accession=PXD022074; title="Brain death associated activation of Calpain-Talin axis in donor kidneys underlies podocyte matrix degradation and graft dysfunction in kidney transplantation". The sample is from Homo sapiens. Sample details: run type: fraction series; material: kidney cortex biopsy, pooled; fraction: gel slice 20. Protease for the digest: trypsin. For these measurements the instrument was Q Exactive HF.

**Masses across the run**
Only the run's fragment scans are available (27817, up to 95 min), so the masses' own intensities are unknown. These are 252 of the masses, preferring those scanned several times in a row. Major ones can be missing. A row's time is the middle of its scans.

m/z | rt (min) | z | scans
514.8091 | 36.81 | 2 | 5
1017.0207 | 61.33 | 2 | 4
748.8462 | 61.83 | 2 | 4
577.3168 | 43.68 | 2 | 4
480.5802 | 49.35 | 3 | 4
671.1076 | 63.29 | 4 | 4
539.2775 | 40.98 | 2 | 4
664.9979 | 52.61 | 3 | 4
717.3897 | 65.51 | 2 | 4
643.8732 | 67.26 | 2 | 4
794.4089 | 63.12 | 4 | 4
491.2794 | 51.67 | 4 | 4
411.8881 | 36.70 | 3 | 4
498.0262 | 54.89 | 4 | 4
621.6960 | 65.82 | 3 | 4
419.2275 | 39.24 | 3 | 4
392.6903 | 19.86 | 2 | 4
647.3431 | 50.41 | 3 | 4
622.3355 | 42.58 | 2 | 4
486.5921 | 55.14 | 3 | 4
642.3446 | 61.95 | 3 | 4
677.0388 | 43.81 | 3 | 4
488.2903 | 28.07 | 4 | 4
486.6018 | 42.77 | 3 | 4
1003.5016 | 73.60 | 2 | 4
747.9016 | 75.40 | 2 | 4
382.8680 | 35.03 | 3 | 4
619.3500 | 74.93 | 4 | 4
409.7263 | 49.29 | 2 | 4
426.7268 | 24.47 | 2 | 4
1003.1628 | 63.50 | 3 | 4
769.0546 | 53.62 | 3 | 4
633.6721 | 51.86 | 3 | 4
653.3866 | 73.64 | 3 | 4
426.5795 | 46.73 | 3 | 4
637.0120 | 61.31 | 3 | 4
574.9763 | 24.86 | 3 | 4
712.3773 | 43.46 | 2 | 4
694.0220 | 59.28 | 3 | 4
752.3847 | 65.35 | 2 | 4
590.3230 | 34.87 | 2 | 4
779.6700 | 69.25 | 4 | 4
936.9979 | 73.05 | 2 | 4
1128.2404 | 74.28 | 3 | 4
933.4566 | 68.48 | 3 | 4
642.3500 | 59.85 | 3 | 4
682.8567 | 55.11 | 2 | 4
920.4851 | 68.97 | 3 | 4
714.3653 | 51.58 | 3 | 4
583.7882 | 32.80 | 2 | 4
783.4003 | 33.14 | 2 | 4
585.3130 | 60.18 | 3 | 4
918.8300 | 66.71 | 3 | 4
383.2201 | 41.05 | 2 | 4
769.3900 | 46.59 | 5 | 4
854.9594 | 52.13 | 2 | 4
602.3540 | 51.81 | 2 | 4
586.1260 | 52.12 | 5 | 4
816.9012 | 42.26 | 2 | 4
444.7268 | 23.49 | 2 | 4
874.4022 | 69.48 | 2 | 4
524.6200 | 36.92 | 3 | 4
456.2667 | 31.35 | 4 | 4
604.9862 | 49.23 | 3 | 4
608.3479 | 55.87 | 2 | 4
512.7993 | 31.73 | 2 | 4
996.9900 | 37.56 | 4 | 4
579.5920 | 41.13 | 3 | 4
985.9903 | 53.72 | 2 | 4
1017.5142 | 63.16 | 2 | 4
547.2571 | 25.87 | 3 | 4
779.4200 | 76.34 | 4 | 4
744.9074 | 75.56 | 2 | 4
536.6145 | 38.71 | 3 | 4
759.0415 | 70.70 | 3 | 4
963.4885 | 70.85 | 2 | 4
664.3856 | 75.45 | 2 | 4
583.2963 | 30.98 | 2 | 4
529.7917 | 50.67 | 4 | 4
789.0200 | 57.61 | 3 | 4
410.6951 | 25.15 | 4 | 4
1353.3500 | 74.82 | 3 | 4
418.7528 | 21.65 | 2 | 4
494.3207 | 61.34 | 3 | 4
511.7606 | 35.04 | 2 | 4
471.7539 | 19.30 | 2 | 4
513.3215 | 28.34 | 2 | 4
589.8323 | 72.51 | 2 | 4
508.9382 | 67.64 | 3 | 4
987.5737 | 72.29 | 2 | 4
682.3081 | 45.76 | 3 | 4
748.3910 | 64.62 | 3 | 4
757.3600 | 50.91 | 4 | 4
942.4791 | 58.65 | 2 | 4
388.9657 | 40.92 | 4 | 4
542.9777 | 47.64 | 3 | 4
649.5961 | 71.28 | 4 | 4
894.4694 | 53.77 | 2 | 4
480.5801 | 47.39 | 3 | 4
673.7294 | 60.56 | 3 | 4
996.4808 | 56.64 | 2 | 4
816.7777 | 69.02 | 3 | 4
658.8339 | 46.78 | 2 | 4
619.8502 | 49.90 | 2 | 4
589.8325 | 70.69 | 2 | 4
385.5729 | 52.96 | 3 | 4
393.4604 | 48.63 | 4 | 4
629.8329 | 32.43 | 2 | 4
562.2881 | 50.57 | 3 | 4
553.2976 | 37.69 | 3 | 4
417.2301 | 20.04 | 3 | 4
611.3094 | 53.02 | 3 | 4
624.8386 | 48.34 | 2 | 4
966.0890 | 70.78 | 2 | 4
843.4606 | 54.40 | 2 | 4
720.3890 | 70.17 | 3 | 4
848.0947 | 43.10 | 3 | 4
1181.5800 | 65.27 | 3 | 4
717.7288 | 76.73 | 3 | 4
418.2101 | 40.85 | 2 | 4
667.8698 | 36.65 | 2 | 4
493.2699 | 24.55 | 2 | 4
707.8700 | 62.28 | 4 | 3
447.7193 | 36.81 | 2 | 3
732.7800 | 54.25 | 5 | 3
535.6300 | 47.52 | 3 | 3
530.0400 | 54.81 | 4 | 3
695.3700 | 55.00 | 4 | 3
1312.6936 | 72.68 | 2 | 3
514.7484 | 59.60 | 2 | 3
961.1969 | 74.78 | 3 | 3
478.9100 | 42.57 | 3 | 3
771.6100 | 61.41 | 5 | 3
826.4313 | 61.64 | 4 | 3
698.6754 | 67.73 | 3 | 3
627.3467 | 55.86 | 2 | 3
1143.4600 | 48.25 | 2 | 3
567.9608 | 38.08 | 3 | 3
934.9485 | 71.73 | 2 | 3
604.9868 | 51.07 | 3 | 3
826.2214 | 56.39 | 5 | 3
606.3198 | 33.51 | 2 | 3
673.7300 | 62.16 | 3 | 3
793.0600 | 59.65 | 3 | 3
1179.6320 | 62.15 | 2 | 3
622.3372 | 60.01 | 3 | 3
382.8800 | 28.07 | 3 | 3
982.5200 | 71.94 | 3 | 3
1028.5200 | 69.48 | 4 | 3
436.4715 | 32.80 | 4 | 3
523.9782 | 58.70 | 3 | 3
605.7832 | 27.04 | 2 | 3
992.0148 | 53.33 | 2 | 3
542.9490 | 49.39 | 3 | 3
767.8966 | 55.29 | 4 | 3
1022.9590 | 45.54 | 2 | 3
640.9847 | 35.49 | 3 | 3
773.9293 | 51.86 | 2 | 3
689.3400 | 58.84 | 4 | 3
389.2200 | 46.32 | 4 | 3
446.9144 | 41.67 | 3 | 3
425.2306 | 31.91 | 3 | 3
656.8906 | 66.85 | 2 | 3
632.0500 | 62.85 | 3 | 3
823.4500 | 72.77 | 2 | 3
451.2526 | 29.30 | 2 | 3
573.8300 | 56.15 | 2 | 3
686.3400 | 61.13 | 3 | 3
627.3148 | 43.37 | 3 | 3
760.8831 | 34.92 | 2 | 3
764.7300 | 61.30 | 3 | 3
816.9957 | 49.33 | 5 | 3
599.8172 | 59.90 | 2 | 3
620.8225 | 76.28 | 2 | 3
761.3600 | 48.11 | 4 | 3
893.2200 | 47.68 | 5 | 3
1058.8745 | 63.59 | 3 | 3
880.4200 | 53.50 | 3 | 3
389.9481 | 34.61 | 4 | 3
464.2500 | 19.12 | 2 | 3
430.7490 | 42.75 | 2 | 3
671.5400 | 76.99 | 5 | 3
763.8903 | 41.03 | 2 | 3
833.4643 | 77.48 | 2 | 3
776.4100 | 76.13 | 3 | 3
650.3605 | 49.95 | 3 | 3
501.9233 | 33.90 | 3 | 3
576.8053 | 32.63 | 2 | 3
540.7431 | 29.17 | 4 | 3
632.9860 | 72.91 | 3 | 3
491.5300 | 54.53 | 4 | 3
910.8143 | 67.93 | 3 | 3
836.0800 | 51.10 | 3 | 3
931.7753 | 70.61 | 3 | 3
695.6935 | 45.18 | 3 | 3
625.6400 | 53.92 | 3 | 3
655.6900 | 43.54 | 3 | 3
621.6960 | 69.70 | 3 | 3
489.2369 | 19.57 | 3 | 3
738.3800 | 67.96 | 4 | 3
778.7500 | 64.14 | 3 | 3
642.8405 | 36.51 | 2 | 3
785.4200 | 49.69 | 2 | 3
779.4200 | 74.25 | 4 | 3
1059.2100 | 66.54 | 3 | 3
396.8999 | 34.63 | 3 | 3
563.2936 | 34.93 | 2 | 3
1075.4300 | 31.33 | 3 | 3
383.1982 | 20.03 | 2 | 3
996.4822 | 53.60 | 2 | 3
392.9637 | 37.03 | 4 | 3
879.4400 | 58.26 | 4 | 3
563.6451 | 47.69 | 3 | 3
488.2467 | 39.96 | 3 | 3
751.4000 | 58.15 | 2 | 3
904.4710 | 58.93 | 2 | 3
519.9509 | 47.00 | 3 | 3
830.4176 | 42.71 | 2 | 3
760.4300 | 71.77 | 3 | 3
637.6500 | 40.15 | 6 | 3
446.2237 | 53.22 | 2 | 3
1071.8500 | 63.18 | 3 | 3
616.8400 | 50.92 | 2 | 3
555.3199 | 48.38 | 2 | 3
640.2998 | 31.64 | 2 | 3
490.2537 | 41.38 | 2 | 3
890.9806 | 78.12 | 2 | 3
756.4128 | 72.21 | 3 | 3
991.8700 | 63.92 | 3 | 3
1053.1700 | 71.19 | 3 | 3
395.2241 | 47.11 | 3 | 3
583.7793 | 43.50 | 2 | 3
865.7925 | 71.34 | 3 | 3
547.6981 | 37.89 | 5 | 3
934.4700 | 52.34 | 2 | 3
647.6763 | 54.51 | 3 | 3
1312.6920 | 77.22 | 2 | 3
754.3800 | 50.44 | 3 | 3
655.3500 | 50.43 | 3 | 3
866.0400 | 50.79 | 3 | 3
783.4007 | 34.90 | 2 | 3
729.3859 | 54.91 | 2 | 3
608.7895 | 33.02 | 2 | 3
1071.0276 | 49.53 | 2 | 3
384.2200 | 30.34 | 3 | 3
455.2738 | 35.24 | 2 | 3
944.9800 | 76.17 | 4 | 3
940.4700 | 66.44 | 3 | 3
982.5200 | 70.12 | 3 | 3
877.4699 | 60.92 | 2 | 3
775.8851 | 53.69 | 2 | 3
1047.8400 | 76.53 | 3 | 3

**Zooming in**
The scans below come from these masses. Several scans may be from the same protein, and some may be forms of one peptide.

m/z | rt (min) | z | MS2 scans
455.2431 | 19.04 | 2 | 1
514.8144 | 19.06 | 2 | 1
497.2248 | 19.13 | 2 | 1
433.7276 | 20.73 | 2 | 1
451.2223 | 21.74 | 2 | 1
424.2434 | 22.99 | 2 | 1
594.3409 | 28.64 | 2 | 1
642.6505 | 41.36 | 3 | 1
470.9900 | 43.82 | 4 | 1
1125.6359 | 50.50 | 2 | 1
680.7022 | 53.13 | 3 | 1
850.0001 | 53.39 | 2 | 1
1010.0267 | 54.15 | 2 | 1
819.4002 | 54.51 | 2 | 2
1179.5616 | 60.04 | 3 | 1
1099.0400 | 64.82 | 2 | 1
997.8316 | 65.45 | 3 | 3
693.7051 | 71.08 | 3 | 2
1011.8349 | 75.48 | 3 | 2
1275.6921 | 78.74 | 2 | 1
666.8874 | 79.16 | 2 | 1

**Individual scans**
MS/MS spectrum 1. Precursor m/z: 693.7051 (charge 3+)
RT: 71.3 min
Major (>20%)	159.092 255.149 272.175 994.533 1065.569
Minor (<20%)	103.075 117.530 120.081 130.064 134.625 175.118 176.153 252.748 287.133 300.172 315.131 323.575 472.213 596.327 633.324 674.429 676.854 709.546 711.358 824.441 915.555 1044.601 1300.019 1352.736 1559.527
Assigned peaks: immonium W at 159.09, y1 at 175.12, a2 at 272.18, b2 at 300.17, internal AQD at 315.13, y5 at 596.33, y13^2 at 676.85, y6 at 711.36, y7 at 824.44, y9 at 994.53, y10 at 1065.57, y13 at 1352.74
Rank 1: WIAQDLSSLAGLLDQHGVR [0.90]

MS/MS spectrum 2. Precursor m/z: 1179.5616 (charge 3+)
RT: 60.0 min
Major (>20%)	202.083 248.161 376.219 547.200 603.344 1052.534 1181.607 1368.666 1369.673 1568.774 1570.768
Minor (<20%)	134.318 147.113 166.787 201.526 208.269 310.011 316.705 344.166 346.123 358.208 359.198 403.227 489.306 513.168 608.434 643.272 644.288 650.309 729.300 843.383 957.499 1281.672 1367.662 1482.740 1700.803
Assigned peaks: no ion series assigned
Rank 1: unassigned

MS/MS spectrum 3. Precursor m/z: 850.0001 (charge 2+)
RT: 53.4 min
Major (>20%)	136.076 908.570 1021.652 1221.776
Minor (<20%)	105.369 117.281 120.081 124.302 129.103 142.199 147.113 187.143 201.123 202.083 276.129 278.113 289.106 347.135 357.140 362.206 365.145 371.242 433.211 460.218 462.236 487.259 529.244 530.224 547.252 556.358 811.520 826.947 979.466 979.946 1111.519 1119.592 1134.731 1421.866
Assigned peaks: immonium Y at 136.08, internal SL at 201.12, internal NS at 202.08, b2 at 278.11, b3-18 at 347.14, b3 at 365.15, y3 at 371.24, b4-18 at 460.22, b5-18 at 547.25, y5 at 556.36, y8 at 811.52, y9 at 908.57, y10 at 1021.65, y11 at 1134.73, y12 at 1221.78, y14 at 1421.87
Rank 1: YNSLSILPAALGKPVR [0.99]

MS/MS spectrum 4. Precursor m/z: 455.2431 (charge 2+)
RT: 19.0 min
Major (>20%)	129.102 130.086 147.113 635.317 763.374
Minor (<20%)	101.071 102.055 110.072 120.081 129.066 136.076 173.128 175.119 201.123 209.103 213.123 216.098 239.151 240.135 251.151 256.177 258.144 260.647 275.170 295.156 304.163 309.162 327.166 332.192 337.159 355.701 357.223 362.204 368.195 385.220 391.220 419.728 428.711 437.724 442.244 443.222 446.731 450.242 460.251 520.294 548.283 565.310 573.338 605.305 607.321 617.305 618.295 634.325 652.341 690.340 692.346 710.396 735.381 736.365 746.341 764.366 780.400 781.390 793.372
Assigned peaks: immonium Q at 101.07, immonium E at 102.06, y1-18 at 129.10, y1-17 at 130.09, immonium Y at 136.08, y1 at 147.11, internal SQ at 216.10, b2-17 at 239.15, b2 at 256.18, y2-17 at 258.14, y2 at 275.17, a3 at 357.22, y3 at 362.20, b3-17 at 368.20, b3 at 385.22, prec-17^2 at 446.73, b4 at 548.28, a5 at 607.32, b5-18 at 617.31, b5-17 at 618.30, b5 at 635.32, a6 at 735.38, b6-17 at 746.34, b6 at 763.37
Rank 1: VREYSQK [0.98]

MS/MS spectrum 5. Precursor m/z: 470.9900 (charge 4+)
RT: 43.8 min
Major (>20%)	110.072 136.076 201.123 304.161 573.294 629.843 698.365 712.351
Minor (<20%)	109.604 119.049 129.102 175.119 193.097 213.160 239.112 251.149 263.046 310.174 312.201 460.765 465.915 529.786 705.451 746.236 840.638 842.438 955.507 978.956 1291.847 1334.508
Assigned peaks: no ion series assigned
Rank 1: none found

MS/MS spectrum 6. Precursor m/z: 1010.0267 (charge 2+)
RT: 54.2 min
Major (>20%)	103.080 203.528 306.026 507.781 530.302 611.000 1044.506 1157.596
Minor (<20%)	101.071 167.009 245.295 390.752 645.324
Assigned peaks: immonium Q at 101.07, y5 at 530.30, y6 at 645.32, y9 at 1044.51, y10 at 1157.60
Rank 1: SVQSQGFKLNVWDIGGQR [0.60]; other [0.40]

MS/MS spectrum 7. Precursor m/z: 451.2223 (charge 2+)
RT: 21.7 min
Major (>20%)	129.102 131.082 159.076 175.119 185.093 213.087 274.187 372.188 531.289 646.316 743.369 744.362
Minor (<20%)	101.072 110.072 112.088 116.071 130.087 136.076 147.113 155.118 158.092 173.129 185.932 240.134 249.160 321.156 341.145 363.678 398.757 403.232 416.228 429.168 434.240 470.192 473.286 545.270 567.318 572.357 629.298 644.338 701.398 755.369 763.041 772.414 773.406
Assigned peaks: immonium Q at 101.07, immonium R-17 at 112.09, a2 at 131.08, y1-17 at 158.09, b2 at 159.08, y1 at 175.12, internal PD-28 at 185.09, internal PD at 213.09, y2 at 274.19, internal PDQ at 341.15, y6-17^2 at 363.68, y6^2 at 372.19, y3 at 403.23, y4 at 531.29, y5 at 646.32, y6 at 743.37
Rank 1: SAPDQEVR [0.99]

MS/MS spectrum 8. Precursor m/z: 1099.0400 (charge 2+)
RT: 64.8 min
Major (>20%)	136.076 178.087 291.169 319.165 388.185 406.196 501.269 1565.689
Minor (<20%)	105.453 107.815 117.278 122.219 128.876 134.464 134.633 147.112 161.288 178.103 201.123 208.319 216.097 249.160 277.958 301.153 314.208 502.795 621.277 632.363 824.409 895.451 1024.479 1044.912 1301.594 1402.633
Assigned peaks: immonium Y at 136.08, y1 at 147.11, a1 at 178.09, internal IS at 201.12, internal TN at 216.10, a2 at 291.17, b2-18 at 301.15, internal ISL at 314.21, b2 at 319.17, b3-18 at 388.19, b3 at 406.20, b4-18 at 501.27, y5-18 at 621.28, b5 at 632.36, y7 at 824.41, y8 at 895.45, y9 at 1024.48, y11 at 1301.59, y12 at 1402.63, y13 at 1565.69
Rank 1: [+42.0106]-YISLIYTNYEAGKDDYVK [0.85]; other [0.15]

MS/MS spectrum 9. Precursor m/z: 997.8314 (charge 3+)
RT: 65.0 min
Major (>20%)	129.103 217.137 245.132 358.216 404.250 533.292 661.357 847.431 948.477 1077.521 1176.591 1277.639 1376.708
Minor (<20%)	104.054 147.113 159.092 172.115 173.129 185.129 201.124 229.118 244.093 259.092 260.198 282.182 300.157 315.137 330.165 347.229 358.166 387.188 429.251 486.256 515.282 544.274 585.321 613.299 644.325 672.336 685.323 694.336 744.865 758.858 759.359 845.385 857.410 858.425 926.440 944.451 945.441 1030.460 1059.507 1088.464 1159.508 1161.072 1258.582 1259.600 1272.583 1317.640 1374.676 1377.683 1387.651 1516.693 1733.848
Assigned peaks: immonium M at 104.05, y1-18 at 129.10, y1 at 147.11, immonium W at 159.09, internal VT-28 at 173.13, internal LA at 185.13, internal VT at 201.12, a2 at 217.14, internal EV at 229.12, internal DQ at 244.09, b2 at 245.13, internal EE at 259.09, y2 at 260.20, internal LAD at 300.16, internal TVE at 330.17, y3 at 347.23, b3 at 358.22, internal KEE at 387.19, y4 at 404.25, b4 at 429.25, internal KEEV at 486.26, y5-18 at 515.28, y5 at 533.29, b5 at 544.27, y6-17 at 644.33, y6 at 661.36, b6 at 672.34, b12^2 at 694.34, b13^2 at 758.86, b13^2+i at 759.36, y7 at 847.43, b8 at 857.41, y15-18^2 at 858.43, b9-18 at 926.44, b9 at 944.45, y8 at 948.48, y9-18 at 1059.51, y9 at 1077.52, y10 at 1176.59, y11 at 1277.64, y23^2 at 1317.64, y12 at 1376.71, b12 at 1387.65, b13 at 1516.69, y15 at 1733.85
Rank 1: MLLADQGQSWKEEVVTVETWQEGSLK [0.99]

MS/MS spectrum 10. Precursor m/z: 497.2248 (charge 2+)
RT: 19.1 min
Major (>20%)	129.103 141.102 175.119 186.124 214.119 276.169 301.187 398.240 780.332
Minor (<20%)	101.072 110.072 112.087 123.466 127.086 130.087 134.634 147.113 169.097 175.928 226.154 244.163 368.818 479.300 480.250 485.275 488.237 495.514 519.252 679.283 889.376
Assigned peaks: immonium Q at 101.07, immonium R-17 at 112.09, y1 at 175.12, a2 at 186.12, b2 at 214.12, y2 at 276.17, y4 at 519.25, y5 at 679.28, y6 at 780.33
Rank 1: NVTC[+57.0215]QDTR [0.99]

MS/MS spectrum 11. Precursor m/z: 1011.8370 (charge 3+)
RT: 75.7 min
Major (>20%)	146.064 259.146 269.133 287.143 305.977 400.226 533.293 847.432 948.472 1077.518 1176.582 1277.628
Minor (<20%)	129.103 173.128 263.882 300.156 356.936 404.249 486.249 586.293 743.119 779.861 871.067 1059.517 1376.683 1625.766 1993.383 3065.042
Assigned peaks: y1-18 at 129.10, a1 at 146.06, a2 at 259.15, b2-18 at 269.13, b2 at 287.14, internal LAD at 300.16, b3 at 400.23, y4 at 404.25, y5 at 533.29, b5 at 586.29, b13^2 at 779.86, y7 at 847.43, y8 at 948.47, y9-18 at 1059.52, y9 at 1077.52, y10 at 1176.58, y11 at 1277.63, y12 at 1376.68
Rank 1: [+42.0106]-MLLADQGQSWKEEVVTVETWQEGSLK [0.40]; other [0.60]

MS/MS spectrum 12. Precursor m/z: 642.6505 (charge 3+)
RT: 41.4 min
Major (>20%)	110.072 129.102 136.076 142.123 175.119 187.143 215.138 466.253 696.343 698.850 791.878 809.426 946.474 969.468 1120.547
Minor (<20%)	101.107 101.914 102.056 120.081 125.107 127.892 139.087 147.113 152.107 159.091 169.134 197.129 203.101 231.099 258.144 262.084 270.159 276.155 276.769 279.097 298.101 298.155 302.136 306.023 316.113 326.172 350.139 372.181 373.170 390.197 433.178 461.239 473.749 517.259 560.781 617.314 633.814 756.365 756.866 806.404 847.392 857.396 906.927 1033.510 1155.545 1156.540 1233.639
Assigned peaks: immonium E at 102.06, immonium H at 110.07, immonium Y at 136.08, y1 at 175.12, a2 at 187.14, b2-18 at 197.13, internal TE-28 at 203.10, b2 at 215.14, internal TE at 231.10, internal DY at 279.10, internal EAD-18 at 298.10, y5^2 at 298.16, internal TEA at 302.14, internal EAD at 316.11, b3-18 at 326.17, y4 at 466.25, y8^2 at 473.75, y9^2 at 517.26, y10^2 at 560.78, y11^2 at 617.31, y6 at 696.34, y12^2 at 698.85, y13^2 at 756.37, y13^2+i at 756.87, y14^2 at 791.88, b7 at 806.40, y7 at 809.43, y15-18^2 at 847.39, y16^2 at 906.93, y8 at 946.47, y9 at 1033.51, y10 at 1120.55, y11 at 1233.64
Rank 1: LTEADYLSSHLTEGPHR [0.99]

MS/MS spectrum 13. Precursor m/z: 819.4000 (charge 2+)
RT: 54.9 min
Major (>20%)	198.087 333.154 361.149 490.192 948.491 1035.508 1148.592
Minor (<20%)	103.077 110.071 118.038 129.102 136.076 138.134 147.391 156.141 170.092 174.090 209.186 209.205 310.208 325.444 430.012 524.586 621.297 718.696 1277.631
Assigned peaks: immonium Y at 136.08, a2 at 170.09, b2 at 198.09, a3 at 333.15, b3 at 361.15, b4 at 490.19, y9 at 948.49, y10 at 1035.51, y11 at 1148.59, y12 at 1277.63
Rank 1: [+26.0157]-NGYELSPTAAANFTR [0.40]; other [0.60]

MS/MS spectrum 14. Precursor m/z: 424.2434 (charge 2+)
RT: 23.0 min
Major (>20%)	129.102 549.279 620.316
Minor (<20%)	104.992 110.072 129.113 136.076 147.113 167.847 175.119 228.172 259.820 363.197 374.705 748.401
Assigned peaks: immonium R at 129.11, y1 at 175.12, b2 at 228.17, y3 at 363.20, y6^2 at 374.71, y4 at 549.28, y5 at 620.32, y6 at 748.40
Rank 1: VKAWTSR [0.99]

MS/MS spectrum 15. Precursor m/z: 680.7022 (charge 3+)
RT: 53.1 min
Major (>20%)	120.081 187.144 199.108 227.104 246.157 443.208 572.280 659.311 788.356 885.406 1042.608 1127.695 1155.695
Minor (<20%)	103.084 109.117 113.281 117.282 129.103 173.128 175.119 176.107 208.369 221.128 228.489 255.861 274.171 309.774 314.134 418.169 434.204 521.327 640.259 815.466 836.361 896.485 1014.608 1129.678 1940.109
Assigned peaks: immonium F at 120.08, y1 at 175.12, internal PE-28 at 199.11, a2 at 221.13, internal PE at 227.10, y2 at 246.16, internal PES at 314.13, y9-18^2 at 434.20, y9^2 at 443.21, y6 at 572.28, y7 at 659.31, y8 at 788.36, y9 at 885.41, y18^2 at 896.49, a10 at 1014.61, b10 at 1042.61, a11 at 1127.70, b11 at 1155.70
Rank 1: FTSLRPLLGGIPESGGPDAR [0.90]

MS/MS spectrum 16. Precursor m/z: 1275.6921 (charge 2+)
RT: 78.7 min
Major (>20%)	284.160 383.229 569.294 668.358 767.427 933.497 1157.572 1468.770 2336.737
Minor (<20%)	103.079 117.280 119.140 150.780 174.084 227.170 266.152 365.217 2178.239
Assigned peaks: b2-18 at 266.15, b2 at 284.16, b3-18 at 365.22, b3 at 383.23, b5 at 569.29, b6 at 668.36, b7 at 767.43, y17-17^2 at 933.50, y10 at 1157.57, y13 at 1468.77
Rank 1: [+42.0106]-LQVGEVVTTIPTIGFNVETVTYK [0.40]; other [0.60]

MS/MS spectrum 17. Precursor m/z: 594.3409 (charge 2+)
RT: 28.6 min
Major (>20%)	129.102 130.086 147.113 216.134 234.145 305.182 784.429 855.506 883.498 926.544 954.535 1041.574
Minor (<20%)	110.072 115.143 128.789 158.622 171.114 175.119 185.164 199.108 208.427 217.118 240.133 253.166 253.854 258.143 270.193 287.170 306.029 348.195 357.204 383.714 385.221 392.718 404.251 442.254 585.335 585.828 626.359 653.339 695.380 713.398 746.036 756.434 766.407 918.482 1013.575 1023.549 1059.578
Assigned peaks: y1-18 at 129.10, y1-17 at 130.09, y1 at 147.11, internal AV at 171.11, y2-18 at 216.13, y2-17 at 217.12, y2 at 234.15, internal SAV-18 at 240.13, b2-17 at 253.17, internal SAV at 258.14, b2 at 270.19, y3-18 at 287.17, y3 at 305.18, b6-18^2 at 348.20, b6^2 at 357.20, b7-18^2 at 383.71, b3 at 385.22, b7^2 at 392.72, y4 at 404.25, b8^2 at 442.25, prec-18^2 at 585.34, prec-17^2 at 585.83, b5 at 626.36, b6-18 at 695.38, b6 at 713.40, a7 at 756.43, b7-18 at 766.41, b7 at 784.43, a8 at 855.51, b8 at 883.50, y9 at 918.48, a9 at 926.54, b9 at 954.54, a10 at 1013.58, b10-18 at 1023.55, b10 at 1041.57
Rank 1: IRDQLSAVASK [0.99]

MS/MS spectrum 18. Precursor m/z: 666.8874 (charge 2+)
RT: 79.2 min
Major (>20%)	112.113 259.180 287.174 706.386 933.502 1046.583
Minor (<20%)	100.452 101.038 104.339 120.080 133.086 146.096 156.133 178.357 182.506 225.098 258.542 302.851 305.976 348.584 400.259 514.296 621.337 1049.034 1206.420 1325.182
Assigned peaks: immonium F at 120.08, a1 at 146.10, a2 at 259.18, b2 at 287.17, b3 at 400.26, b4 at 514.30, y6 at 706.39, y8 at 933.50, y9 at 1046.58
Rank 1: [+26.0157]-FILNLPTFSVR [0.35]; other [0.65]

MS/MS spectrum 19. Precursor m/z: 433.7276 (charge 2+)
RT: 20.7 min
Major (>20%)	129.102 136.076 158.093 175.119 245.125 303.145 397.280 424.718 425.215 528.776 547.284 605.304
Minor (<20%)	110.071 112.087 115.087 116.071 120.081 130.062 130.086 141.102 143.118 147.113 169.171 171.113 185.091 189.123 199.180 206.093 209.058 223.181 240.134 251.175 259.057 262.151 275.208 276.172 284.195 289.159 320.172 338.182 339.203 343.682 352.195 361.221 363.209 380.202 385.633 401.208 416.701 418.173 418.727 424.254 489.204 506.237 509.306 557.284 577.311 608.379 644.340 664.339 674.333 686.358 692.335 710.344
Assigned peaks: immonium R-17 at 112.09, immonium Y at 136.08, internal AV-28 at 143.12, y1-17 at 158.09, internal AV at 171.11, y1 at 175.12, y2-17 at 245.13, y2 at 262.15, b2-17 at 303.15, b2 at 320.17, y6-17^2 at 343.68, y6^2 at 352.20, y3 at 361.22, b3-17 at 418.17, prec-18^2 at 424.72, prec-17^2 at 425.22, b4 at 506.24, y5 at 547.28, a5 at 577.31, b5 at 605.30, a6 at 664.34, b6-18 at 674.33, y6-17 at 686.36, b6 at 692.34
Rank 1: YRDAVSR [0.95]

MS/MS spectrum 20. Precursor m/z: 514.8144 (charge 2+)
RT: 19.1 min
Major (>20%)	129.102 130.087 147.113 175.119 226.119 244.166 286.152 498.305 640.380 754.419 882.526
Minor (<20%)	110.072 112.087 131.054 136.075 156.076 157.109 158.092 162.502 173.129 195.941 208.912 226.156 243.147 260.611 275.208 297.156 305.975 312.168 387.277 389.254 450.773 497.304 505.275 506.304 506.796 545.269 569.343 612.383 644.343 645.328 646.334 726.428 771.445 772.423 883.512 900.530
Assigned peaks: immonium R-17 at 112.09, y1-18 at 129.10, y1-17 at 130.09, y1 at 147.11, y2 at 275.21, y3 at 389.25, b4 at 498.31, prec-17^2 at 506.30, b5 at 569.34, a6 at 612.38, b6 at 640.38, a7 at 726.43, b7 at 754.42, b8 at 882.53
Rank 1: RIVEAANKK [0.99]

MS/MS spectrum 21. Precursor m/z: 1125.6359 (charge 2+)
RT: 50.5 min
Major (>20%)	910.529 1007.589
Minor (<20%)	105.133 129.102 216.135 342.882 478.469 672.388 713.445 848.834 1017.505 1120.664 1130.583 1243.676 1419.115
Assigned peaks: y1-18 at 129.10, internal SK at 216.14, b6 at 672.39, y8 at 910.53, y9 at 1007.59, b9 at 1017.51, y10 at 1120.66, b10 at 1130.58, b11 at 1243.68
Rank 1: LLSKETSEELLPPPVQTQIK [0.90]

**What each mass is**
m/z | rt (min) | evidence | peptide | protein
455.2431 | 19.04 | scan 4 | VREYSQK | TTC9C
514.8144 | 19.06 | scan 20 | RIVEAANKK | NDUFAF2
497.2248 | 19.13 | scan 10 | NVTC[+57.0215]QDTR | VMA12
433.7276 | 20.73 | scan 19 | YRDAVSR | TTC9C
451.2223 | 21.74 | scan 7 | SAPDQEVR | ARL3
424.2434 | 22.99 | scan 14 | VKAWTSR | NRM
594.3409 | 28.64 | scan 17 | IRDQLSAVASK | COMMD9
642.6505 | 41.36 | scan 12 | LTEADYLSSHLTEGPHR | NUDT16L1
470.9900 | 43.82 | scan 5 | not assigned | -
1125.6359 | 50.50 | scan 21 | LLSKETSEELLPPPVQTQIK | NDUFAF2
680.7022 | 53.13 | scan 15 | FTSLRPLLGGIPESGGPDAR | NRM
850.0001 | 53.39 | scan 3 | YNSLSILPAALGKPVR | PRXL2B
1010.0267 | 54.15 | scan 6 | SVQSQGFKLNVWDIGGQR (uncertain) | ARL3, if the peptide is right
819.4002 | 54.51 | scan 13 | [+26.0157]-NGYELSPTAAANFTR (only a guess) | PSMB2, if the peptide is right
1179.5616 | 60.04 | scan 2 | not assigned | -
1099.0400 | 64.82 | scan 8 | [+42.0106]-YISLIYTNYEAGKDDYVK | GSTP1
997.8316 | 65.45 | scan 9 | MLLADQGQSWKEEVVTVETWQEGSLK | GSTP1
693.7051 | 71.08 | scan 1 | WIAQDLSSLAGLLDQHGVR | PRXL2B
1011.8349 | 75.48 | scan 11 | [+42.0106]-MLLADQGQSWKEEVVTVETWQEGSLK (only a guess) | GSTP1, if the peptide is right
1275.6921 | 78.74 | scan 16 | [+42.0106]-LQVGEVVTTIPTIGFNVETVTYK (only a guess) | ARL1, if the peptide is right
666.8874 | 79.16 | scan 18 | [+26.0157]-FILNLPTFSVR (only a guess) | PSMB2, if the peptide is right

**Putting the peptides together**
- Scans 1 and 3: 2 peptides of Prostamide/prostaglandin F synthase (PRXL2B, Q8TBF2). These scans cover residues 49-67 and 108-123 of its 198 residues.
- Scans 4 and 19: 2 peptides of Tetratricopeptide repeat protein 9C (TTC9C, Q8N5M4). These scans cover residues 24-30 and 93-99 of its 171 residues.
- Scans 8 and 9: 2 peptides of Glutathione S-transferase P (GSTP1, P09211). These scans cover residues 20-45 and 104-121 of its 210 residues. Scan 11 may belong here too.
- Scans 14 and 15: 2 peptides of Nurim (NRM, Q8IXM6). These scans cover residues 28-47 and 85-91 of its 262 residues.
- Scans 20 and 21: 2 peptides of NADH dehydrogenase [ubiquinone] 1 alpha subcomplex assembly factor 2 (NDUFAF2, Q8N183). These scans cover residues 50-58 and 111-130 of its 169 residues.